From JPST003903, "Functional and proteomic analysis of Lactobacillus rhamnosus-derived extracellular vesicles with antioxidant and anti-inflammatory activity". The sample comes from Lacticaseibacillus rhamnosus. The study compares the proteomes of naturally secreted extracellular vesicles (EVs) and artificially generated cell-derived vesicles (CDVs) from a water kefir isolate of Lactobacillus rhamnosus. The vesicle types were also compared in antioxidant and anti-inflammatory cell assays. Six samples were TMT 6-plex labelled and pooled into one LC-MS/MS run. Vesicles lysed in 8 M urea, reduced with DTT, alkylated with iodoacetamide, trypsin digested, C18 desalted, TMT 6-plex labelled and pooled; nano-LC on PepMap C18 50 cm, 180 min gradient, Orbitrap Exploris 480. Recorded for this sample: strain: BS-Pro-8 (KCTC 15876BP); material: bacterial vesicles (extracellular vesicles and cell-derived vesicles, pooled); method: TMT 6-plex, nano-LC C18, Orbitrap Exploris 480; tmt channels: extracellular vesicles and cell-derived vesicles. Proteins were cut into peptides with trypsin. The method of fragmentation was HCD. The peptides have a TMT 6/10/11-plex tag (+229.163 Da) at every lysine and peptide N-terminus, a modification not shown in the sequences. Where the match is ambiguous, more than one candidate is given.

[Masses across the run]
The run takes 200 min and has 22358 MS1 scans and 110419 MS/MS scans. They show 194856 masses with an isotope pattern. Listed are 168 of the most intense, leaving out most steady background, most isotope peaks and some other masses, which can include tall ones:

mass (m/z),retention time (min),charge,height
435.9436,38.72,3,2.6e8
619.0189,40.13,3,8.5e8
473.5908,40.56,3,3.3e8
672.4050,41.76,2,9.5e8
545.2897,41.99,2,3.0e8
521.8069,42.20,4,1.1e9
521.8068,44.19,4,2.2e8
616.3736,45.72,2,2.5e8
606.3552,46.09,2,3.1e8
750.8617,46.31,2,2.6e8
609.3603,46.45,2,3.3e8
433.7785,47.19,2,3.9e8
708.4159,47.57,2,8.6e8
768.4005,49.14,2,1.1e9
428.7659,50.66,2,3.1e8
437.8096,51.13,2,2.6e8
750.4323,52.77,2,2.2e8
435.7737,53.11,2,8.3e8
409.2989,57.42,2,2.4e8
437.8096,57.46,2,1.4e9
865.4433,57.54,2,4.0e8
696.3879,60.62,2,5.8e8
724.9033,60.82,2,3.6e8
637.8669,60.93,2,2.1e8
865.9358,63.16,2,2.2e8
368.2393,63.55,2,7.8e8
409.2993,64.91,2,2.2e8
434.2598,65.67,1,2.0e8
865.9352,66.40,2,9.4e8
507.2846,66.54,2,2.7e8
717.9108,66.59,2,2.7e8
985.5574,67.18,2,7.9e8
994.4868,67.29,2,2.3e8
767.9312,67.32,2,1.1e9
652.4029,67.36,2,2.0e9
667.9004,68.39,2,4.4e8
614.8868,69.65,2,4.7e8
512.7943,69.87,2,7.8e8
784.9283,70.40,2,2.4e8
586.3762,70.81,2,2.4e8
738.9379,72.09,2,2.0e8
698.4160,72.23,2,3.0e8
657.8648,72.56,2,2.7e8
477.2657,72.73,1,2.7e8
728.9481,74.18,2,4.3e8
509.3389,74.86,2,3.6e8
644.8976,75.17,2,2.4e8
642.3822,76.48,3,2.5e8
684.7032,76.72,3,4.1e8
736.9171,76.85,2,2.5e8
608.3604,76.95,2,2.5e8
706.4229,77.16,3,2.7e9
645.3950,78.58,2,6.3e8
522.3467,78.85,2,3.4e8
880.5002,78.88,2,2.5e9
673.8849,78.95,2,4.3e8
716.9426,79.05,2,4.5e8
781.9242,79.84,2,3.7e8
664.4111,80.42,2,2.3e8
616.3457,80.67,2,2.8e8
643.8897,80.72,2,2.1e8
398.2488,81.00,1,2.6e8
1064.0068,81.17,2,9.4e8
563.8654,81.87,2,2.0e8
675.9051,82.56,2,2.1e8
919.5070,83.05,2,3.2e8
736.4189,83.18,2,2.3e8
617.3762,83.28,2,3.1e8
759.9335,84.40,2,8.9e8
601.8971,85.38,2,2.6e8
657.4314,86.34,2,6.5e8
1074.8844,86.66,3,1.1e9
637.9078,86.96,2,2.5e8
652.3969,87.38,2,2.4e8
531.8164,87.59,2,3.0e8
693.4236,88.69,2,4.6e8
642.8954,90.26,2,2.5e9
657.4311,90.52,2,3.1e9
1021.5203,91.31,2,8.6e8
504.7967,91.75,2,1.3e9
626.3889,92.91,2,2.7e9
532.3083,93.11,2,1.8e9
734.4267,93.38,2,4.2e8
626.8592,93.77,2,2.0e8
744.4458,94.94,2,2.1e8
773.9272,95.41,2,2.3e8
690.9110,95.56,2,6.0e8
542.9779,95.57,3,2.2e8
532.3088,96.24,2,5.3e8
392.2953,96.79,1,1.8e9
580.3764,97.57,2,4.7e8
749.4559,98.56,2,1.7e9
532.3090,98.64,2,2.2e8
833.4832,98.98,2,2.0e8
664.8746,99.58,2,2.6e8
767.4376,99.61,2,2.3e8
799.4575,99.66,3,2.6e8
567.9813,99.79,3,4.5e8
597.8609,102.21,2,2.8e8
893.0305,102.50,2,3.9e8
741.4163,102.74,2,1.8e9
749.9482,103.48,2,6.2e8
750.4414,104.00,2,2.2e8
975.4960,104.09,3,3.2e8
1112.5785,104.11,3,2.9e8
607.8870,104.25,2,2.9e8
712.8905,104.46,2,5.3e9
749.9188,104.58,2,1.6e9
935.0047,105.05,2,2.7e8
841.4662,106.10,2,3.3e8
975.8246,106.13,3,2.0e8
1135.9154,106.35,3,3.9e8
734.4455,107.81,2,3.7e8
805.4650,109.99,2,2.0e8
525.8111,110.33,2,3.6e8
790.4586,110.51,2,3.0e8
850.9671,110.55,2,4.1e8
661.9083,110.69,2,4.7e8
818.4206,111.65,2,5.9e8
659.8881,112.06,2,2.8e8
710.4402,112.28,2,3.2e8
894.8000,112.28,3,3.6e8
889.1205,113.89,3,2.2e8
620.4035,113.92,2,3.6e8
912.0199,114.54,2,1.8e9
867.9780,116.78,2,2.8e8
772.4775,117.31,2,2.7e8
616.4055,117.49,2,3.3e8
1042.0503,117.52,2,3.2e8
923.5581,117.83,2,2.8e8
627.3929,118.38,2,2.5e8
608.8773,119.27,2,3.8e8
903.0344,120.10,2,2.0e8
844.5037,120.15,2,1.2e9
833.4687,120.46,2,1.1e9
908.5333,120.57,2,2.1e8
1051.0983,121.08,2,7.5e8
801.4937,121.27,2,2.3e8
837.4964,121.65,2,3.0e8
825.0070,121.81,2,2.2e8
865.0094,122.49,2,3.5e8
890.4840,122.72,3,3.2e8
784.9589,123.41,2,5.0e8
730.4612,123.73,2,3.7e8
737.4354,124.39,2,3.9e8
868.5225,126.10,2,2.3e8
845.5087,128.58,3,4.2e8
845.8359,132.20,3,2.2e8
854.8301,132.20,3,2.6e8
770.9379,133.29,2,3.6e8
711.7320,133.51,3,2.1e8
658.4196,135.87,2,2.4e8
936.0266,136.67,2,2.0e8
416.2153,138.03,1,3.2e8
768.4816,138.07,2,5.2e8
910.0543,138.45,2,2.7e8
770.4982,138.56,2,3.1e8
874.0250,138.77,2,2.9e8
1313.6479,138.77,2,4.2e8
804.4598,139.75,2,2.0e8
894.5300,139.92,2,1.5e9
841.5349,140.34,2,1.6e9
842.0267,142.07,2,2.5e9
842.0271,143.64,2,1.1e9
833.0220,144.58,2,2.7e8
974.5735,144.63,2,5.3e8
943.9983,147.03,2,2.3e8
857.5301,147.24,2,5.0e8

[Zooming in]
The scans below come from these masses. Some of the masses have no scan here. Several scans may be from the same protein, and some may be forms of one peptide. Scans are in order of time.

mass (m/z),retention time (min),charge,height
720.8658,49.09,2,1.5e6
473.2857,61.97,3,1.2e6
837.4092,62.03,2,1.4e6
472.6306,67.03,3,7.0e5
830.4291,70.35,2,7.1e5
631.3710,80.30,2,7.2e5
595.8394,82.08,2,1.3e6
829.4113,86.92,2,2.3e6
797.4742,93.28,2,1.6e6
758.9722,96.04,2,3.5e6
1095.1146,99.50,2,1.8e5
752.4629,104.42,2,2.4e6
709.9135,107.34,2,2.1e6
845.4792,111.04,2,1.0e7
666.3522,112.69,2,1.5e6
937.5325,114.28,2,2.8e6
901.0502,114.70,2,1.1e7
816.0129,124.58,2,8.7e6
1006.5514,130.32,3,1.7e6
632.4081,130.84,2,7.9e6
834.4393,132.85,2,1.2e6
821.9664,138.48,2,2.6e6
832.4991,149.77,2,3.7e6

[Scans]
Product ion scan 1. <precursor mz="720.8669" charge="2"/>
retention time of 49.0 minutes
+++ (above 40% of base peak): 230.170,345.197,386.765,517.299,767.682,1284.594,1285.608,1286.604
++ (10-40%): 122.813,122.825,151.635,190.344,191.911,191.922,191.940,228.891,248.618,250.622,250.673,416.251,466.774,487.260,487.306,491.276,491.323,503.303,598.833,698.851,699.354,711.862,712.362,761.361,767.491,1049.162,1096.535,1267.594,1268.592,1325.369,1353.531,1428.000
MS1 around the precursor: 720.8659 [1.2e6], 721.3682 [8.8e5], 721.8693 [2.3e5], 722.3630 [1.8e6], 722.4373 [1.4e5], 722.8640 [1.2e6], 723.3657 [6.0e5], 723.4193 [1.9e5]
Putative peptide: no peptide assigned

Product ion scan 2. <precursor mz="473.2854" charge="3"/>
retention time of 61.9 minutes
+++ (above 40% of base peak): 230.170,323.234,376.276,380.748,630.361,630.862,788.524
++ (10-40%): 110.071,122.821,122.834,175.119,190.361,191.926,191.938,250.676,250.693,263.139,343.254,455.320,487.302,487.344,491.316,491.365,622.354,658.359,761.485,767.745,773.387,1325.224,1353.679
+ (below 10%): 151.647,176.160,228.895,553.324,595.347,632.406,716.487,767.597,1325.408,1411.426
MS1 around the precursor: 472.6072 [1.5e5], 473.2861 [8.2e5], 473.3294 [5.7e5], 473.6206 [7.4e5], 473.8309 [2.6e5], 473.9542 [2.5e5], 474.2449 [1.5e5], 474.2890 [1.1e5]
Putative peptide: IEADDLKR
ID confidence: low
From: Purine permease (CYJ91_03695, A0AAP8J1T0), if the peptide is right
Peak assignments: 175.119 (y1); 323.234 (y3^2+); 380.748 (y4^2+); 343.254 (b1); 658.359 (b4); 773.387 (b5); 630.361 (a4); 230.170 (tag ion)

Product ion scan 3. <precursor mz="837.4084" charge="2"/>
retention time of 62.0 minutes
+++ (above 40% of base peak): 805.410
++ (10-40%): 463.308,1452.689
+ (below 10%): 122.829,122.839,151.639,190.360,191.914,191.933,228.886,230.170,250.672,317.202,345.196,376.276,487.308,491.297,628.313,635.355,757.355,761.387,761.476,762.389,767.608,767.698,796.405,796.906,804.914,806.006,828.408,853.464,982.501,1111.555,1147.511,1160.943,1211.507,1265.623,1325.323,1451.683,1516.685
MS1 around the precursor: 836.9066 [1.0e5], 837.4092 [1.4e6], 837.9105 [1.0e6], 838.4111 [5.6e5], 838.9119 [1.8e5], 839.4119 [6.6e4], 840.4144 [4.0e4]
Putative peptide: DM(ox)AEEFAGDSK
ID confidence: very high
From: Glucokinase (CYJ91_00960, A0A0J6UYI3)
Peak assignments: 376.276 (y1); 463.308 (y2); 635.355 (y4); 853.464 (y6); 982.501 (y7); 1111.555 (y8); 345.196 (b1); 1211.507 (b9); 1265.623 (y10-CH4SO); 628.313 (b4-CH4SO); 757.355 (b5-CH4SO); 1147.511 (b9-CH4SO); 317.202 (a1); 805.410 (precursor-CH4SO^2+); 828.408 (precursor-H2O^2+); 230.170 (tag ion)

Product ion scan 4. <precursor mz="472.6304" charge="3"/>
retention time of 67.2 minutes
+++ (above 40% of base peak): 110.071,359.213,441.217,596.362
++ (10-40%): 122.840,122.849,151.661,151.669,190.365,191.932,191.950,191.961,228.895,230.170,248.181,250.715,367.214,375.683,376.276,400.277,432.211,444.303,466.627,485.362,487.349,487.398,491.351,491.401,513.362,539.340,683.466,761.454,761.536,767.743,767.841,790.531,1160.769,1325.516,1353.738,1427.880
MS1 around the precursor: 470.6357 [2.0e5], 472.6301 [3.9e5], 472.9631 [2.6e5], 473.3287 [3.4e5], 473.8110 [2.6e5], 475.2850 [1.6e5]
Putative peptide: AVIIGHGYK
ID confidence: high
From: Alpha/beta hydrolase (CYJ91_06600, A0AAP8LWE9)
Peak assignments: 376.276 (y1); 539.340 (y2); 596.362 (y3); 367.214 (y4^2+); 400.277 (b2); 513.362 (b3); 683.466 (b5); 485.362 (a3); 466.627 (precursor-H2O^3+); 110.071 (Imm-H); 230.170 (tag ion)

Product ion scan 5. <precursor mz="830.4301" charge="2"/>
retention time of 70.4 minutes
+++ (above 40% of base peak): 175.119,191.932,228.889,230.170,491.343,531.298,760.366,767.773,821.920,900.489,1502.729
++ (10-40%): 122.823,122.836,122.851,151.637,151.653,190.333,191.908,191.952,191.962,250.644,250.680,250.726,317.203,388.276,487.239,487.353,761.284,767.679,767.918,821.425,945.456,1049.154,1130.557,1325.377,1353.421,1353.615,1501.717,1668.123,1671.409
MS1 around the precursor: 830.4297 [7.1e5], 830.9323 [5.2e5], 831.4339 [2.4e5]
Putative peptide: SVDNDANVAALGER
ID confidence: high
From: Glucokinase (CYJ91_00960, A0A0J6UYI3)
Peak assignments: 175.119 (y1); 900.489 (y9); 317.203 (b1); 531.298 (b3); 760.366 (b5); 388.276 (a2); 821.425 (precursor-H2O^2+); 821.920 (precursor-NH3^2+); 230.170 (tag ion)

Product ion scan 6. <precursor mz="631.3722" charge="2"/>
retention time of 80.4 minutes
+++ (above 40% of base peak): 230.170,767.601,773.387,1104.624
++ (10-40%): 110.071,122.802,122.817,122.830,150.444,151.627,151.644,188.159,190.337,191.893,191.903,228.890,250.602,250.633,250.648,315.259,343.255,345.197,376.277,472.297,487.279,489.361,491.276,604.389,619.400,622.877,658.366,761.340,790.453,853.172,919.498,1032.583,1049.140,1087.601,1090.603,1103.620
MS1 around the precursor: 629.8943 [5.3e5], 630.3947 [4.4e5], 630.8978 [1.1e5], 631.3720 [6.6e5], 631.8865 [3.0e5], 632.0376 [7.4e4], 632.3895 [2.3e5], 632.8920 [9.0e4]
Putative peptide: IEADDLK
ID confidence: very high
From: Purine permease (CYJ91_03695, A0AAP8J1T0)
Peak assignments: 376.277 (y1); 489.361 (y2); 604.389 (y3); 790.453 (y5); 919.498 (y6); 343.255 (b1); 472.297 (b2); 658.366 (b4); 773.387 (b5); 315.259 (a1); 230.170 (tag ion)

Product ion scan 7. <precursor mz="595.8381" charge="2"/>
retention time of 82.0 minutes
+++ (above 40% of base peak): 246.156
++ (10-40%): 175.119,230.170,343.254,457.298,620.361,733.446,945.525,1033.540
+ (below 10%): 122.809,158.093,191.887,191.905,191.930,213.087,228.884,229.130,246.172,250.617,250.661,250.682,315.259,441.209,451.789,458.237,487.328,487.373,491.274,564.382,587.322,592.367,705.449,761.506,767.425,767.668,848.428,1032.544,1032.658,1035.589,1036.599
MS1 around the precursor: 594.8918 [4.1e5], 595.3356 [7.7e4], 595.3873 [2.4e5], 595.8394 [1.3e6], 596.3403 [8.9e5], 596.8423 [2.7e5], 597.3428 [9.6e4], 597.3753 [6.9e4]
Putative peptide: INYIPDAR
ID confidence: high
From: Alpha/beta hydrolase (CYJ91_06600, A0AAP8LWE9)
Peak assignments: 175.119 (y1); 246.156 (y2); 458.237 (y4); 848.428 (y7); 343.254 (b1); 457.298 (b2); 620.361 (b3); 733.446 (b4); 945.525 (b6); 158.093 (y1-NH3); 229.130 (y2-NH3); 441.209 (y4-NH3); 315.259 (a1); 592.367 (a3); 705.449 (a4); 587.322 (precursor-NH3^2+); 213.087 (internal PD); 230.170 (tag ion)

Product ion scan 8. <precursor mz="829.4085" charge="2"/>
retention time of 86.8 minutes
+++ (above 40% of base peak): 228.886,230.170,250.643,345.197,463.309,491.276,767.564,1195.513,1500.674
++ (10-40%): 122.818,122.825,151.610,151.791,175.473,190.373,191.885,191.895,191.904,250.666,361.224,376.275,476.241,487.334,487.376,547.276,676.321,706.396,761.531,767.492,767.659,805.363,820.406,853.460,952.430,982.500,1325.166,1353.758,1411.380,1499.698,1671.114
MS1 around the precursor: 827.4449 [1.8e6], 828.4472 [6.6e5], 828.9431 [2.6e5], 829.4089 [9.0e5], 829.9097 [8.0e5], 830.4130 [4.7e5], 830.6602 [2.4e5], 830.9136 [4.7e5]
Relative to scan 3, this peptide measures about 16.00 Da lighter. The peaks in common include scan 3's b1, y1, y2, y6 and y7. Shifted by that mass: scan 3's b9 to 1195.513.
Putative peptide: DMAEEFAGDSK
ID confidence: very high
From: Glucokinase (CYJ91_00960, A0A0J6UYI3)
Peak assignments: 376.275 (y1); 463.309 (y2); 706.396 (y5); 853.460 (y6); 982.500 (y7); 345.197 (b1); 476.241 (b2); 547.276 (b3); 676.321 (b4); 805.363 (b5); 952.430 (b6); 1195.513 (b9); 820.406 (precursor-H2O^2+); 230.170 (tag ion)

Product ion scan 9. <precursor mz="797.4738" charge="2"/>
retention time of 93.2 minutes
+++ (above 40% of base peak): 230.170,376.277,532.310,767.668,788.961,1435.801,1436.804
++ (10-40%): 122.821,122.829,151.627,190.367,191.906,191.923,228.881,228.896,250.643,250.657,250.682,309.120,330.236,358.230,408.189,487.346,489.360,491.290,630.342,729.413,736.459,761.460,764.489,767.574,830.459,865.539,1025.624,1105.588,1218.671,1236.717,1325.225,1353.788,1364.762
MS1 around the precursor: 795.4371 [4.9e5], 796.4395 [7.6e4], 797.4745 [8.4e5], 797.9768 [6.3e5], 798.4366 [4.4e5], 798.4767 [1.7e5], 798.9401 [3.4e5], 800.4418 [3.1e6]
Putative peptide: QGNTVTFQLK
ID confidence: very high
From: RNA-binding protein KhpB (khpB, A0A179Y7E1)
Peak assignments: 376.277 (y1); 489.360 (y2); 764.489 (y4); 865.539 (y5); 1236.717 (y9); 358.230 (b1); 630.342 (b4); 729.413 (b5); 830.459 (b6); 1105.588 (b8); 1218.671 (b9); 330.236 (a1); 788.961 (precursor-NH3^2+); 230.170 (tag ion)

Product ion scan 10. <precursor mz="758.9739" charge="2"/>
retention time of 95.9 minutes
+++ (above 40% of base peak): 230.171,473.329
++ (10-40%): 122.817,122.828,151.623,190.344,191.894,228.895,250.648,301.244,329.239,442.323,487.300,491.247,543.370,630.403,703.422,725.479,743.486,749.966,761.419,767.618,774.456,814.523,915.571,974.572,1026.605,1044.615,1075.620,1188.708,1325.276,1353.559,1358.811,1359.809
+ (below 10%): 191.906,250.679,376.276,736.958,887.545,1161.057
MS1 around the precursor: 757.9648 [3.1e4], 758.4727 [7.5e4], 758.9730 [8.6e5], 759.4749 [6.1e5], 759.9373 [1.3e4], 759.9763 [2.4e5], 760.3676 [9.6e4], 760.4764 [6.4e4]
Putative peptide: VITSIATEPK
ID confidence: very high
From: DUF2785 domain-containing protein (CYJ91_03290, A0AAP8J2X8)
Peak assignments: 376.276 (y1); 473.329 (y2); 703.422 (y4); 774.456 (y5); 887.545 (y6); 974.572 (y7); 1075.620 (y8); 1188.708 (y9); 329.239 (b1); 442.323 (b2); 543.370 (b3); 630.403 (b4); 743.486 (b5); 814.523 (b6); 915.571 (b7); 1044.615 (b8); 725.479 (b5-H2O); 1026.605 (b8-H2O); 301.244 (a1); 749.966 (precursor-H2O^2+); 230.171 (tag ion)

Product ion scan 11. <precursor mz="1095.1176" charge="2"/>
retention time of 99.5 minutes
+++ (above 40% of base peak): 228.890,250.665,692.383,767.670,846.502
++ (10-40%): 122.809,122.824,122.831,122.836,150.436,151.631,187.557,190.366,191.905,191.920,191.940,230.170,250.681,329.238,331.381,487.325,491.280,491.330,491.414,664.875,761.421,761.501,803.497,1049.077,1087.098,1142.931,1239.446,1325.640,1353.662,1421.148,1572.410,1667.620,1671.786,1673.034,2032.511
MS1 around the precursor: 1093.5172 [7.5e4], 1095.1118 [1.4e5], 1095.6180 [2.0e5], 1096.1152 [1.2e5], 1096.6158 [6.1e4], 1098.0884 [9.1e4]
Putative peptide: unassigned

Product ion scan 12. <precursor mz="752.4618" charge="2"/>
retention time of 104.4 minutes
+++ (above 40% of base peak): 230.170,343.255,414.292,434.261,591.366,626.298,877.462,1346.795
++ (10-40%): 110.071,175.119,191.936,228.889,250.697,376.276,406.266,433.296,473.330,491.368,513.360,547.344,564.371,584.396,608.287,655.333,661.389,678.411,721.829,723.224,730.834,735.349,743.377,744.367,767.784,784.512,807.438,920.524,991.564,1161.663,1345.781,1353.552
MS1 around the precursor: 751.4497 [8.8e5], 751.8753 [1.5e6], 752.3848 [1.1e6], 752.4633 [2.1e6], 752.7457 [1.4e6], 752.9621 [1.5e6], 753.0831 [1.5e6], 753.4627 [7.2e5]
Putative peptide: LAVALTDSAGK
ID confidence: very high
From: RNA-binding protein KhpB (khpB, A0A179Y7E1)
Peak assignments: 376.276 (y1); 433.296 (y2); 591.366 (y4); 807.438 (y6); 920.524 (y7); 991.564 (y8); 1161.663 (y10); 343.255 (b1); 414.292 (b2); 513.360 (b3); 584.396 (b4); 230.170 (tag ion)

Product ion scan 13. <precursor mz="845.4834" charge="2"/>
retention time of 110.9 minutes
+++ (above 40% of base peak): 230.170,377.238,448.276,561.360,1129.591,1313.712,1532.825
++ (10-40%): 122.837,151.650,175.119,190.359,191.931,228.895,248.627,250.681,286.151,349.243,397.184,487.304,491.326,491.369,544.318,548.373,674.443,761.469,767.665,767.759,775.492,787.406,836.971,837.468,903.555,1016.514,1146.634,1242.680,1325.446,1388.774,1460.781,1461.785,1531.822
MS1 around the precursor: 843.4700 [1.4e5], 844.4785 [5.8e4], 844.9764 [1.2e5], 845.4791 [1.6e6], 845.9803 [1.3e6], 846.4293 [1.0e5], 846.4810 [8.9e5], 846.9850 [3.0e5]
Putative peptide: FAILTQGGEIQQR
ID confidence: very high
From: Glucokinase (CYJ91_00960, A0A0J6UYI3)
Peak assignments: 175.119 (y1); 544.318 (y4); 787.406 (y7); 1016.514 (y9); 1129.591 (y10); 1242.680 (y11); 1313.712 (y12); 377.238 (b1); 448.276 (b2); 561.360 (b3); 674.443 (b4); 775.492 (b5); 903.555 (b6); 1146.634 (b9); 286.151 (y2-NH3); 349.243 (a1); 836.971 (precursor-NH3^2+); 230.170 (tag ion); 837.468 (precursor-NH3^2+ iso1)

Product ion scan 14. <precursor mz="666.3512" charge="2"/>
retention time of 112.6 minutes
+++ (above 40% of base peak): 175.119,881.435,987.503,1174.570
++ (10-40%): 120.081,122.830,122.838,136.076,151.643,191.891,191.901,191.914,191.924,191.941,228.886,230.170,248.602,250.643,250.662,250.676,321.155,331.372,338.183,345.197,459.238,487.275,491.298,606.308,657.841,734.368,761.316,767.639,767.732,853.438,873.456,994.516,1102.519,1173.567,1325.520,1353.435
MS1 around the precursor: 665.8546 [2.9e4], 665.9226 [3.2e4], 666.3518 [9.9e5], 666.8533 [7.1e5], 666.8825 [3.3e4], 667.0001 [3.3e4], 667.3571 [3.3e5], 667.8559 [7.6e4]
Putative peptide: DNFAGFIYR
ID confidence: very high
From: Uncharacterized protein (BWR10_14225, A0A0E3CNK1)
Peak assignments: 175.119 (y1); 338.183 (y2); 873.456 (y7); 987.503 (y8); 345.197 (b1); 459.238 (b2); 606.308 (b3); 734.368 (b5); 881.435 (b6); 994.516 (b7); 321.155 (y2-NH3); 853.438 (a6); 657.841 (precursor-NH3^2+); 120.081 (Imm-F); 136.076 (Imm-Y); 230.170 (tag ion)

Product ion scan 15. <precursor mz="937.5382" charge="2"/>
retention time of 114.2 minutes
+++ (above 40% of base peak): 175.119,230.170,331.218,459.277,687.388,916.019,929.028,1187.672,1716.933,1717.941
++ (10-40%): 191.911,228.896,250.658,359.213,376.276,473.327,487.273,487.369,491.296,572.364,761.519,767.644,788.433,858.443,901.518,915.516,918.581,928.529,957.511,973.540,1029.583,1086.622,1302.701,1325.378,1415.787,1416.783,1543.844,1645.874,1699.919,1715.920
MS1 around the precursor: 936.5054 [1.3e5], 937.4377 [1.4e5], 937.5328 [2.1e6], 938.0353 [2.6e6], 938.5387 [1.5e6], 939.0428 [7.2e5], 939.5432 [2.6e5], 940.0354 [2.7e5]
Putative peptide: TQLDTIQTTVQQLR
ID confidence: high
From: DUF2785 domain-containing protein (CYJ91_03290, A0AAP8J2X8)
Peak assignments: 175.119 (y1); 973.540 (y8); 487.273 (y8^2+); 1086.622 (y9); 1187.672 (y10); 1302.701 (y11); 1415.787 (y12); 1543.844 (y13); 331.218 (b1); 459.277 (b2); 572.364 (b3); 687.388 (b4); 788.433 (b5); 901.518 (b6); 1029.583 (b7); 928.529 (precursor-H2O^2+); 929.028 (precursor-NH3^2+); 230.170 (tag ion); 1416.783 (y12 iso1)

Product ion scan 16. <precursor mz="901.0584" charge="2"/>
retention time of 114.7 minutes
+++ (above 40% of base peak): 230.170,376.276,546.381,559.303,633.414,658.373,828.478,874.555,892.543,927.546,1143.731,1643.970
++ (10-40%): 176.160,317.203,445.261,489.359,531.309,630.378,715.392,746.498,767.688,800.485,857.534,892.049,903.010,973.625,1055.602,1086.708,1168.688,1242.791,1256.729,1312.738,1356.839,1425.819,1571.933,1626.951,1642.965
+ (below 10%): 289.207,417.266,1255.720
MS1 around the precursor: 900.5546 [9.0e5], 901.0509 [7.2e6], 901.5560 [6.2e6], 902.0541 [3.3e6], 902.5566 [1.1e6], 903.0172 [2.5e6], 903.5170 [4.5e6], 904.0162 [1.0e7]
Putative peptide: SQNVGLVQLSGIK
ID confidence: very high
From: Purine permease (CYJ91_03695, A0AAP8J1T0)
Peak assignments: 376.276 (y1); 489.359 (y2); 546.381 (y3); 633.414 (y4); 746.498 (y5); 874.555 (y6); 973.625 (y7); 1086.708 (y8); 1143.731 (y9); 1242.791 (y10); 1356.839 (y11); 317.203 (b1); 445.261 (b2); 559.303 (b3); 658.373 (b4); 715.392 (b5); 828.478 (b6); 927.546 (b7); 1055.602 (b8); 1168.688 (b9); 1255.720 (b10); 1312.738 (b11); 1425.819 (b12); 857.534 (y6-NH3); 289.207 (a1); 417.266 (a2); 531.309 (a3); 630.378 (a4); 800.485 (a6); 892.049 (precursor-H2O^2+); 892.543 (precursor-NH3^2+); 230.170 (tag ion); 1256.729 (b10 iso1)

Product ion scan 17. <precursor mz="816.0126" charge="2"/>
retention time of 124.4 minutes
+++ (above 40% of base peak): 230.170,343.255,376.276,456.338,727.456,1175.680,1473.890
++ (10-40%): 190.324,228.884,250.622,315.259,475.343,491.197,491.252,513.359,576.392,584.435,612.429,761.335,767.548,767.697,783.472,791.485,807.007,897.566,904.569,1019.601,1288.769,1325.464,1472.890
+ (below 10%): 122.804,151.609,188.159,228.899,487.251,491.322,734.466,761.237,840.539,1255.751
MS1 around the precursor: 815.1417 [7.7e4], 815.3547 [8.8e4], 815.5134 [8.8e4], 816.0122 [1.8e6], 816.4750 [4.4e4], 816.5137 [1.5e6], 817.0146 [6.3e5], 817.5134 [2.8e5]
Putative peptide: LIGVDLGGTTVK
ID confidence: very high
From: Glucokinase (CYJ91_00960, A0A0J6UYI3)
Peak assignments: 376.276 (y1); 475.343 (y2); 576.392 (y3); 734.466 (y5); 791.485 (y6); 904.569 (y7); 1019.601 (y8); 1175.680 (y10); 1288.769 (y11); 343.255 (b1); 456.338 (b2); 513.359 (b3); 612.429 (b4); 727.456 (b5); 840.539 (b6); 897.566 (b7); 1255.751 (b11); 315.259 (a1); 584.435 (a4); 807.007 (precursor-H2O^2+); 230.170 (tag ion)

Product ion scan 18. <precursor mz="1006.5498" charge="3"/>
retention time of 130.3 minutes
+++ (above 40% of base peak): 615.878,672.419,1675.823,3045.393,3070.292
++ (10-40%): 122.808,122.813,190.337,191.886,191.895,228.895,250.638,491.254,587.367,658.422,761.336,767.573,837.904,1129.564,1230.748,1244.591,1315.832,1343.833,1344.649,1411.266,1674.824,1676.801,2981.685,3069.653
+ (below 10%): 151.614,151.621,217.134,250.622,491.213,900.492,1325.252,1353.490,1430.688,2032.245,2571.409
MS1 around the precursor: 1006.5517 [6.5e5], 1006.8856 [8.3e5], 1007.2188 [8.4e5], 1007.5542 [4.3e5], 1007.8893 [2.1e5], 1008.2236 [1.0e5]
Putative peptide: KVIESGTGIPFSVDNDANVAALGER
ID confidence: high
From: Glucokinase (CYJ91_00960, A0A0J6UYI3)
Peak assignments: 900.492 (y9); 1129.564 (y11); 1244.591 (y12); 1430.688 (y14); 1674.824 (y16); 837.904 (y16^2+); 587.367 (b7^2+); 1230.748 (b8); 615.878 (b8^2+); 1343.833 (b9); 672.419 (b9^2+); 1315.832 (a9); 1675.823 (y16 iso1)

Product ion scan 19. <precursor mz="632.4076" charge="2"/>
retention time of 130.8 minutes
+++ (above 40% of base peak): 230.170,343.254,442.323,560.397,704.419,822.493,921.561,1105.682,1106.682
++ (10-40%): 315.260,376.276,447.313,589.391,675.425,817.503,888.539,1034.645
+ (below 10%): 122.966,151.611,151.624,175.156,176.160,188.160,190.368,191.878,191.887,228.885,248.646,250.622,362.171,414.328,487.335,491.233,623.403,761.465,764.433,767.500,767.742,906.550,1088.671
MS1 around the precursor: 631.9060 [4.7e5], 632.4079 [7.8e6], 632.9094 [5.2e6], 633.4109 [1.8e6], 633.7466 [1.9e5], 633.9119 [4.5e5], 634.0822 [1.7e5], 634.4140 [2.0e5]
Putative peptide: IVFDLAK
ID confidence: very high
From: Glucokinase (CYJ91_00960, A0A0J6UYI3)
Peak assignments: 376.276 (y1); 447.313 (y2); 560.397 (y3); 675.425 (y4); 822.493 (y5); 921.561 (y6); 343.254 (b1); 442.323 (b2); 589.391 (b3); 704.419 (b4); 817.503 (b5); 888.539 (b6); 315.260 (a1); 414.328 (a2); 623.403 (precursor-H2O^2+); 362.171 (internal VFD); 230.170 (tag ion)

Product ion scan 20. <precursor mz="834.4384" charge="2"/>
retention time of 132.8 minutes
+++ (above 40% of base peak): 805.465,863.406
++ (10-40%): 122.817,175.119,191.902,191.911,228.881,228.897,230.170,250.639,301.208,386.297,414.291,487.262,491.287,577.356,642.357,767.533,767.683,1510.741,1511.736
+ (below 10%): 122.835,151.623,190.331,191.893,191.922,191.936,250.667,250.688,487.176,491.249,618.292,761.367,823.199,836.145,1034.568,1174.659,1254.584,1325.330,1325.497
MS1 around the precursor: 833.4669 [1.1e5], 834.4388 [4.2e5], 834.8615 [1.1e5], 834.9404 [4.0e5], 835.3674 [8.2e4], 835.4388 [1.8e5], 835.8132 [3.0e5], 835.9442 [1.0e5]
Putative peptide: AIYLDPMPSFER
ID confidence: moderate
From: RNA-binding protein KhpB (khpB, A0A179Y7E1), if the peptide is right
Peak assignments: 175.119 (y1); 863.406 (y7); 1254.584 (y10); 301.208 (b1); 414.291 (b2); 577.356 (b3); 805.465 (b5); 618.292 (y5-NH3); 386.297 (a2); 230.170 (tag ion)

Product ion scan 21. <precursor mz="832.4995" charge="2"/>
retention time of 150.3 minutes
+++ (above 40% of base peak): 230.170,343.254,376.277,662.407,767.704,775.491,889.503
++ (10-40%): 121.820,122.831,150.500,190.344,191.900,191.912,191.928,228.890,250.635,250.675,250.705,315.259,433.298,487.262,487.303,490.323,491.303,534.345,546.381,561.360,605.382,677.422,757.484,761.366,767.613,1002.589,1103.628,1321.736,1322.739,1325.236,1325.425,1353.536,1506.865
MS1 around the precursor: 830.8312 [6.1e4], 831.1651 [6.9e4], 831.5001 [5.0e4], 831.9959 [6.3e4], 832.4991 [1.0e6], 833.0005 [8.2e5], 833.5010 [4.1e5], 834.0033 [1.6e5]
Putative peptide: IFATLPDMLGK
ID confidence: very high
From: DUF2785 domain-containing protein (CYJ91_03290, A0AAP8J2X8)
Peak assignments: 376.277 (y1); 433.298 (y2); 546.381 (y3); 677.422 (y4); 889.503 (y6); 1002.589 (y7); 1103.628 (y8); 1321.736 (y10); 343.254 (b1); 490.323 (b2); 561.360 (b3); 662.407 (b4); 775.491 (b5); 757.484 (b5-H2O); 315.259 (a1); 230.170 (tag ion); 1322.739 (y10 iso1)

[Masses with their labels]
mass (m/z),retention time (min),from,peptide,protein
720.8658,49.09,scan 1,unassigned,-
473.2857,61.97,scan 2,IEADDLKR (only a guess),"Purine permease (A0AAP8J1T0), if the peptide is right"
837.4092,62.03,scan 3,DM(ox)AEEFAGDSK,Glucokinase (A0A0J6UYI3)
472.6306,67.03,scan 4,AVIIGHGYK,Alpha/beta hydrolase (A0AAP8LWE9)
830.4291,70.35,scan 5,SVDNDANVAALGER,Glucokinase (A0A0J6UYI3)
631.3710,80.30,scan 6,IEADDLK,Purine permease (A0AAP8J1T0)
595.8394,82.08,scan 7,INYIPDAR,Alpha/beta hydrolase (A0AAP8LWE9)
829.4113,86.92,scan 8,DMAEEFAGDSK,Glucokinase (A0A0J6UYI3)
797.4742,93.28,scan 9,QGNTVTFQLK,khpB
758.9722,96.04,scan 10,VITSIATEPK,DUF2785 domain-containing protein (A0AAP8J2X8)
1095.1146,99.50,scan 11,unassigned,-
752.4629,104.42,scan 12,LAVALTDSAGK,khpB
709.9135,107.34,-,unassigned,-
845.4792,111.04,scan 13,FAILTQGGEIQQR,Glucokinase (A0A0J6UYI3)
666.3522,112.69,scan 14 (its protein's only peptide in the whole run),DNFAGFIYR,Uncharacterized protein (A0A0E3CNK1) (rests on one peptide)
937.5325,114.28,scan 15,TQLDTIQTTVQQLR,DUF2785 domain-containing protein (A0AAP8J2X8)
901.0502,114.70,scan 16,SQNVGLVQLSGIK,Purine permease (A0AAP8J1T0)
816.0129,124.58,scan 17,LIGVDLGGTTVK,Glucokinase (A0A0J6UYI3)
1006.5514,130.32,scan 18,KVIESGTGIPFSVDNDANVAALGER,Glucokinase (A0A0J6UYI3)
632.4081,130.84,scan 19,IVFDLAK,Glucokinase (A0A0J6UYI3)
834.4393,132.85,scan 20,AIYLDPMPSFER (uncertain),"khpB, if the peptide is right"
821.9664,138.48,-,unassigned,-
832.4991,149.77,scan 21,IFATLPDMLGK,DUF2785 domain-containing protein (A0AAP8J2X8)

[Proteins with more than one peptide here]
- Scans 3, 5, 8, 13, 17, 18 and 19: 6 peptides of Glucokinase (CYJ91_00960, A0A0J6UYI3). These scans cover residues 6-30, 100-124, 201-211 and 226-232 of its 320 residues.
- Scans 4 and 7: 2 peptides of Alpha/beta hydrolase (CYJ91_06600, A0AAP8LWE9). These scans cover residues 34-41 and 90-98 of its 309 residues.
- Scans 6 and 16: 2 peptides of Purine permease (CYJ91_03695, A0AAP8J1T0). These scans cover residues 265-271 and 296-308 of its 442 residues. Scan 2 may belong here too.
- Scans 9 and 12: 2 peptides of RNA-binding protein KhpB (khpB, A0A179Y7E1). These scans cover residues 79-89 and 134-143 of its 255 residues. Scan 20 may belong here too.
- Scans 10, 15 and 21: 3 peptides of DUF2785 domain-containing protein (CYJ91_03290, A0AAP8J2X8). These scans cover residues 2-15 and 23-43 of its 322 residues.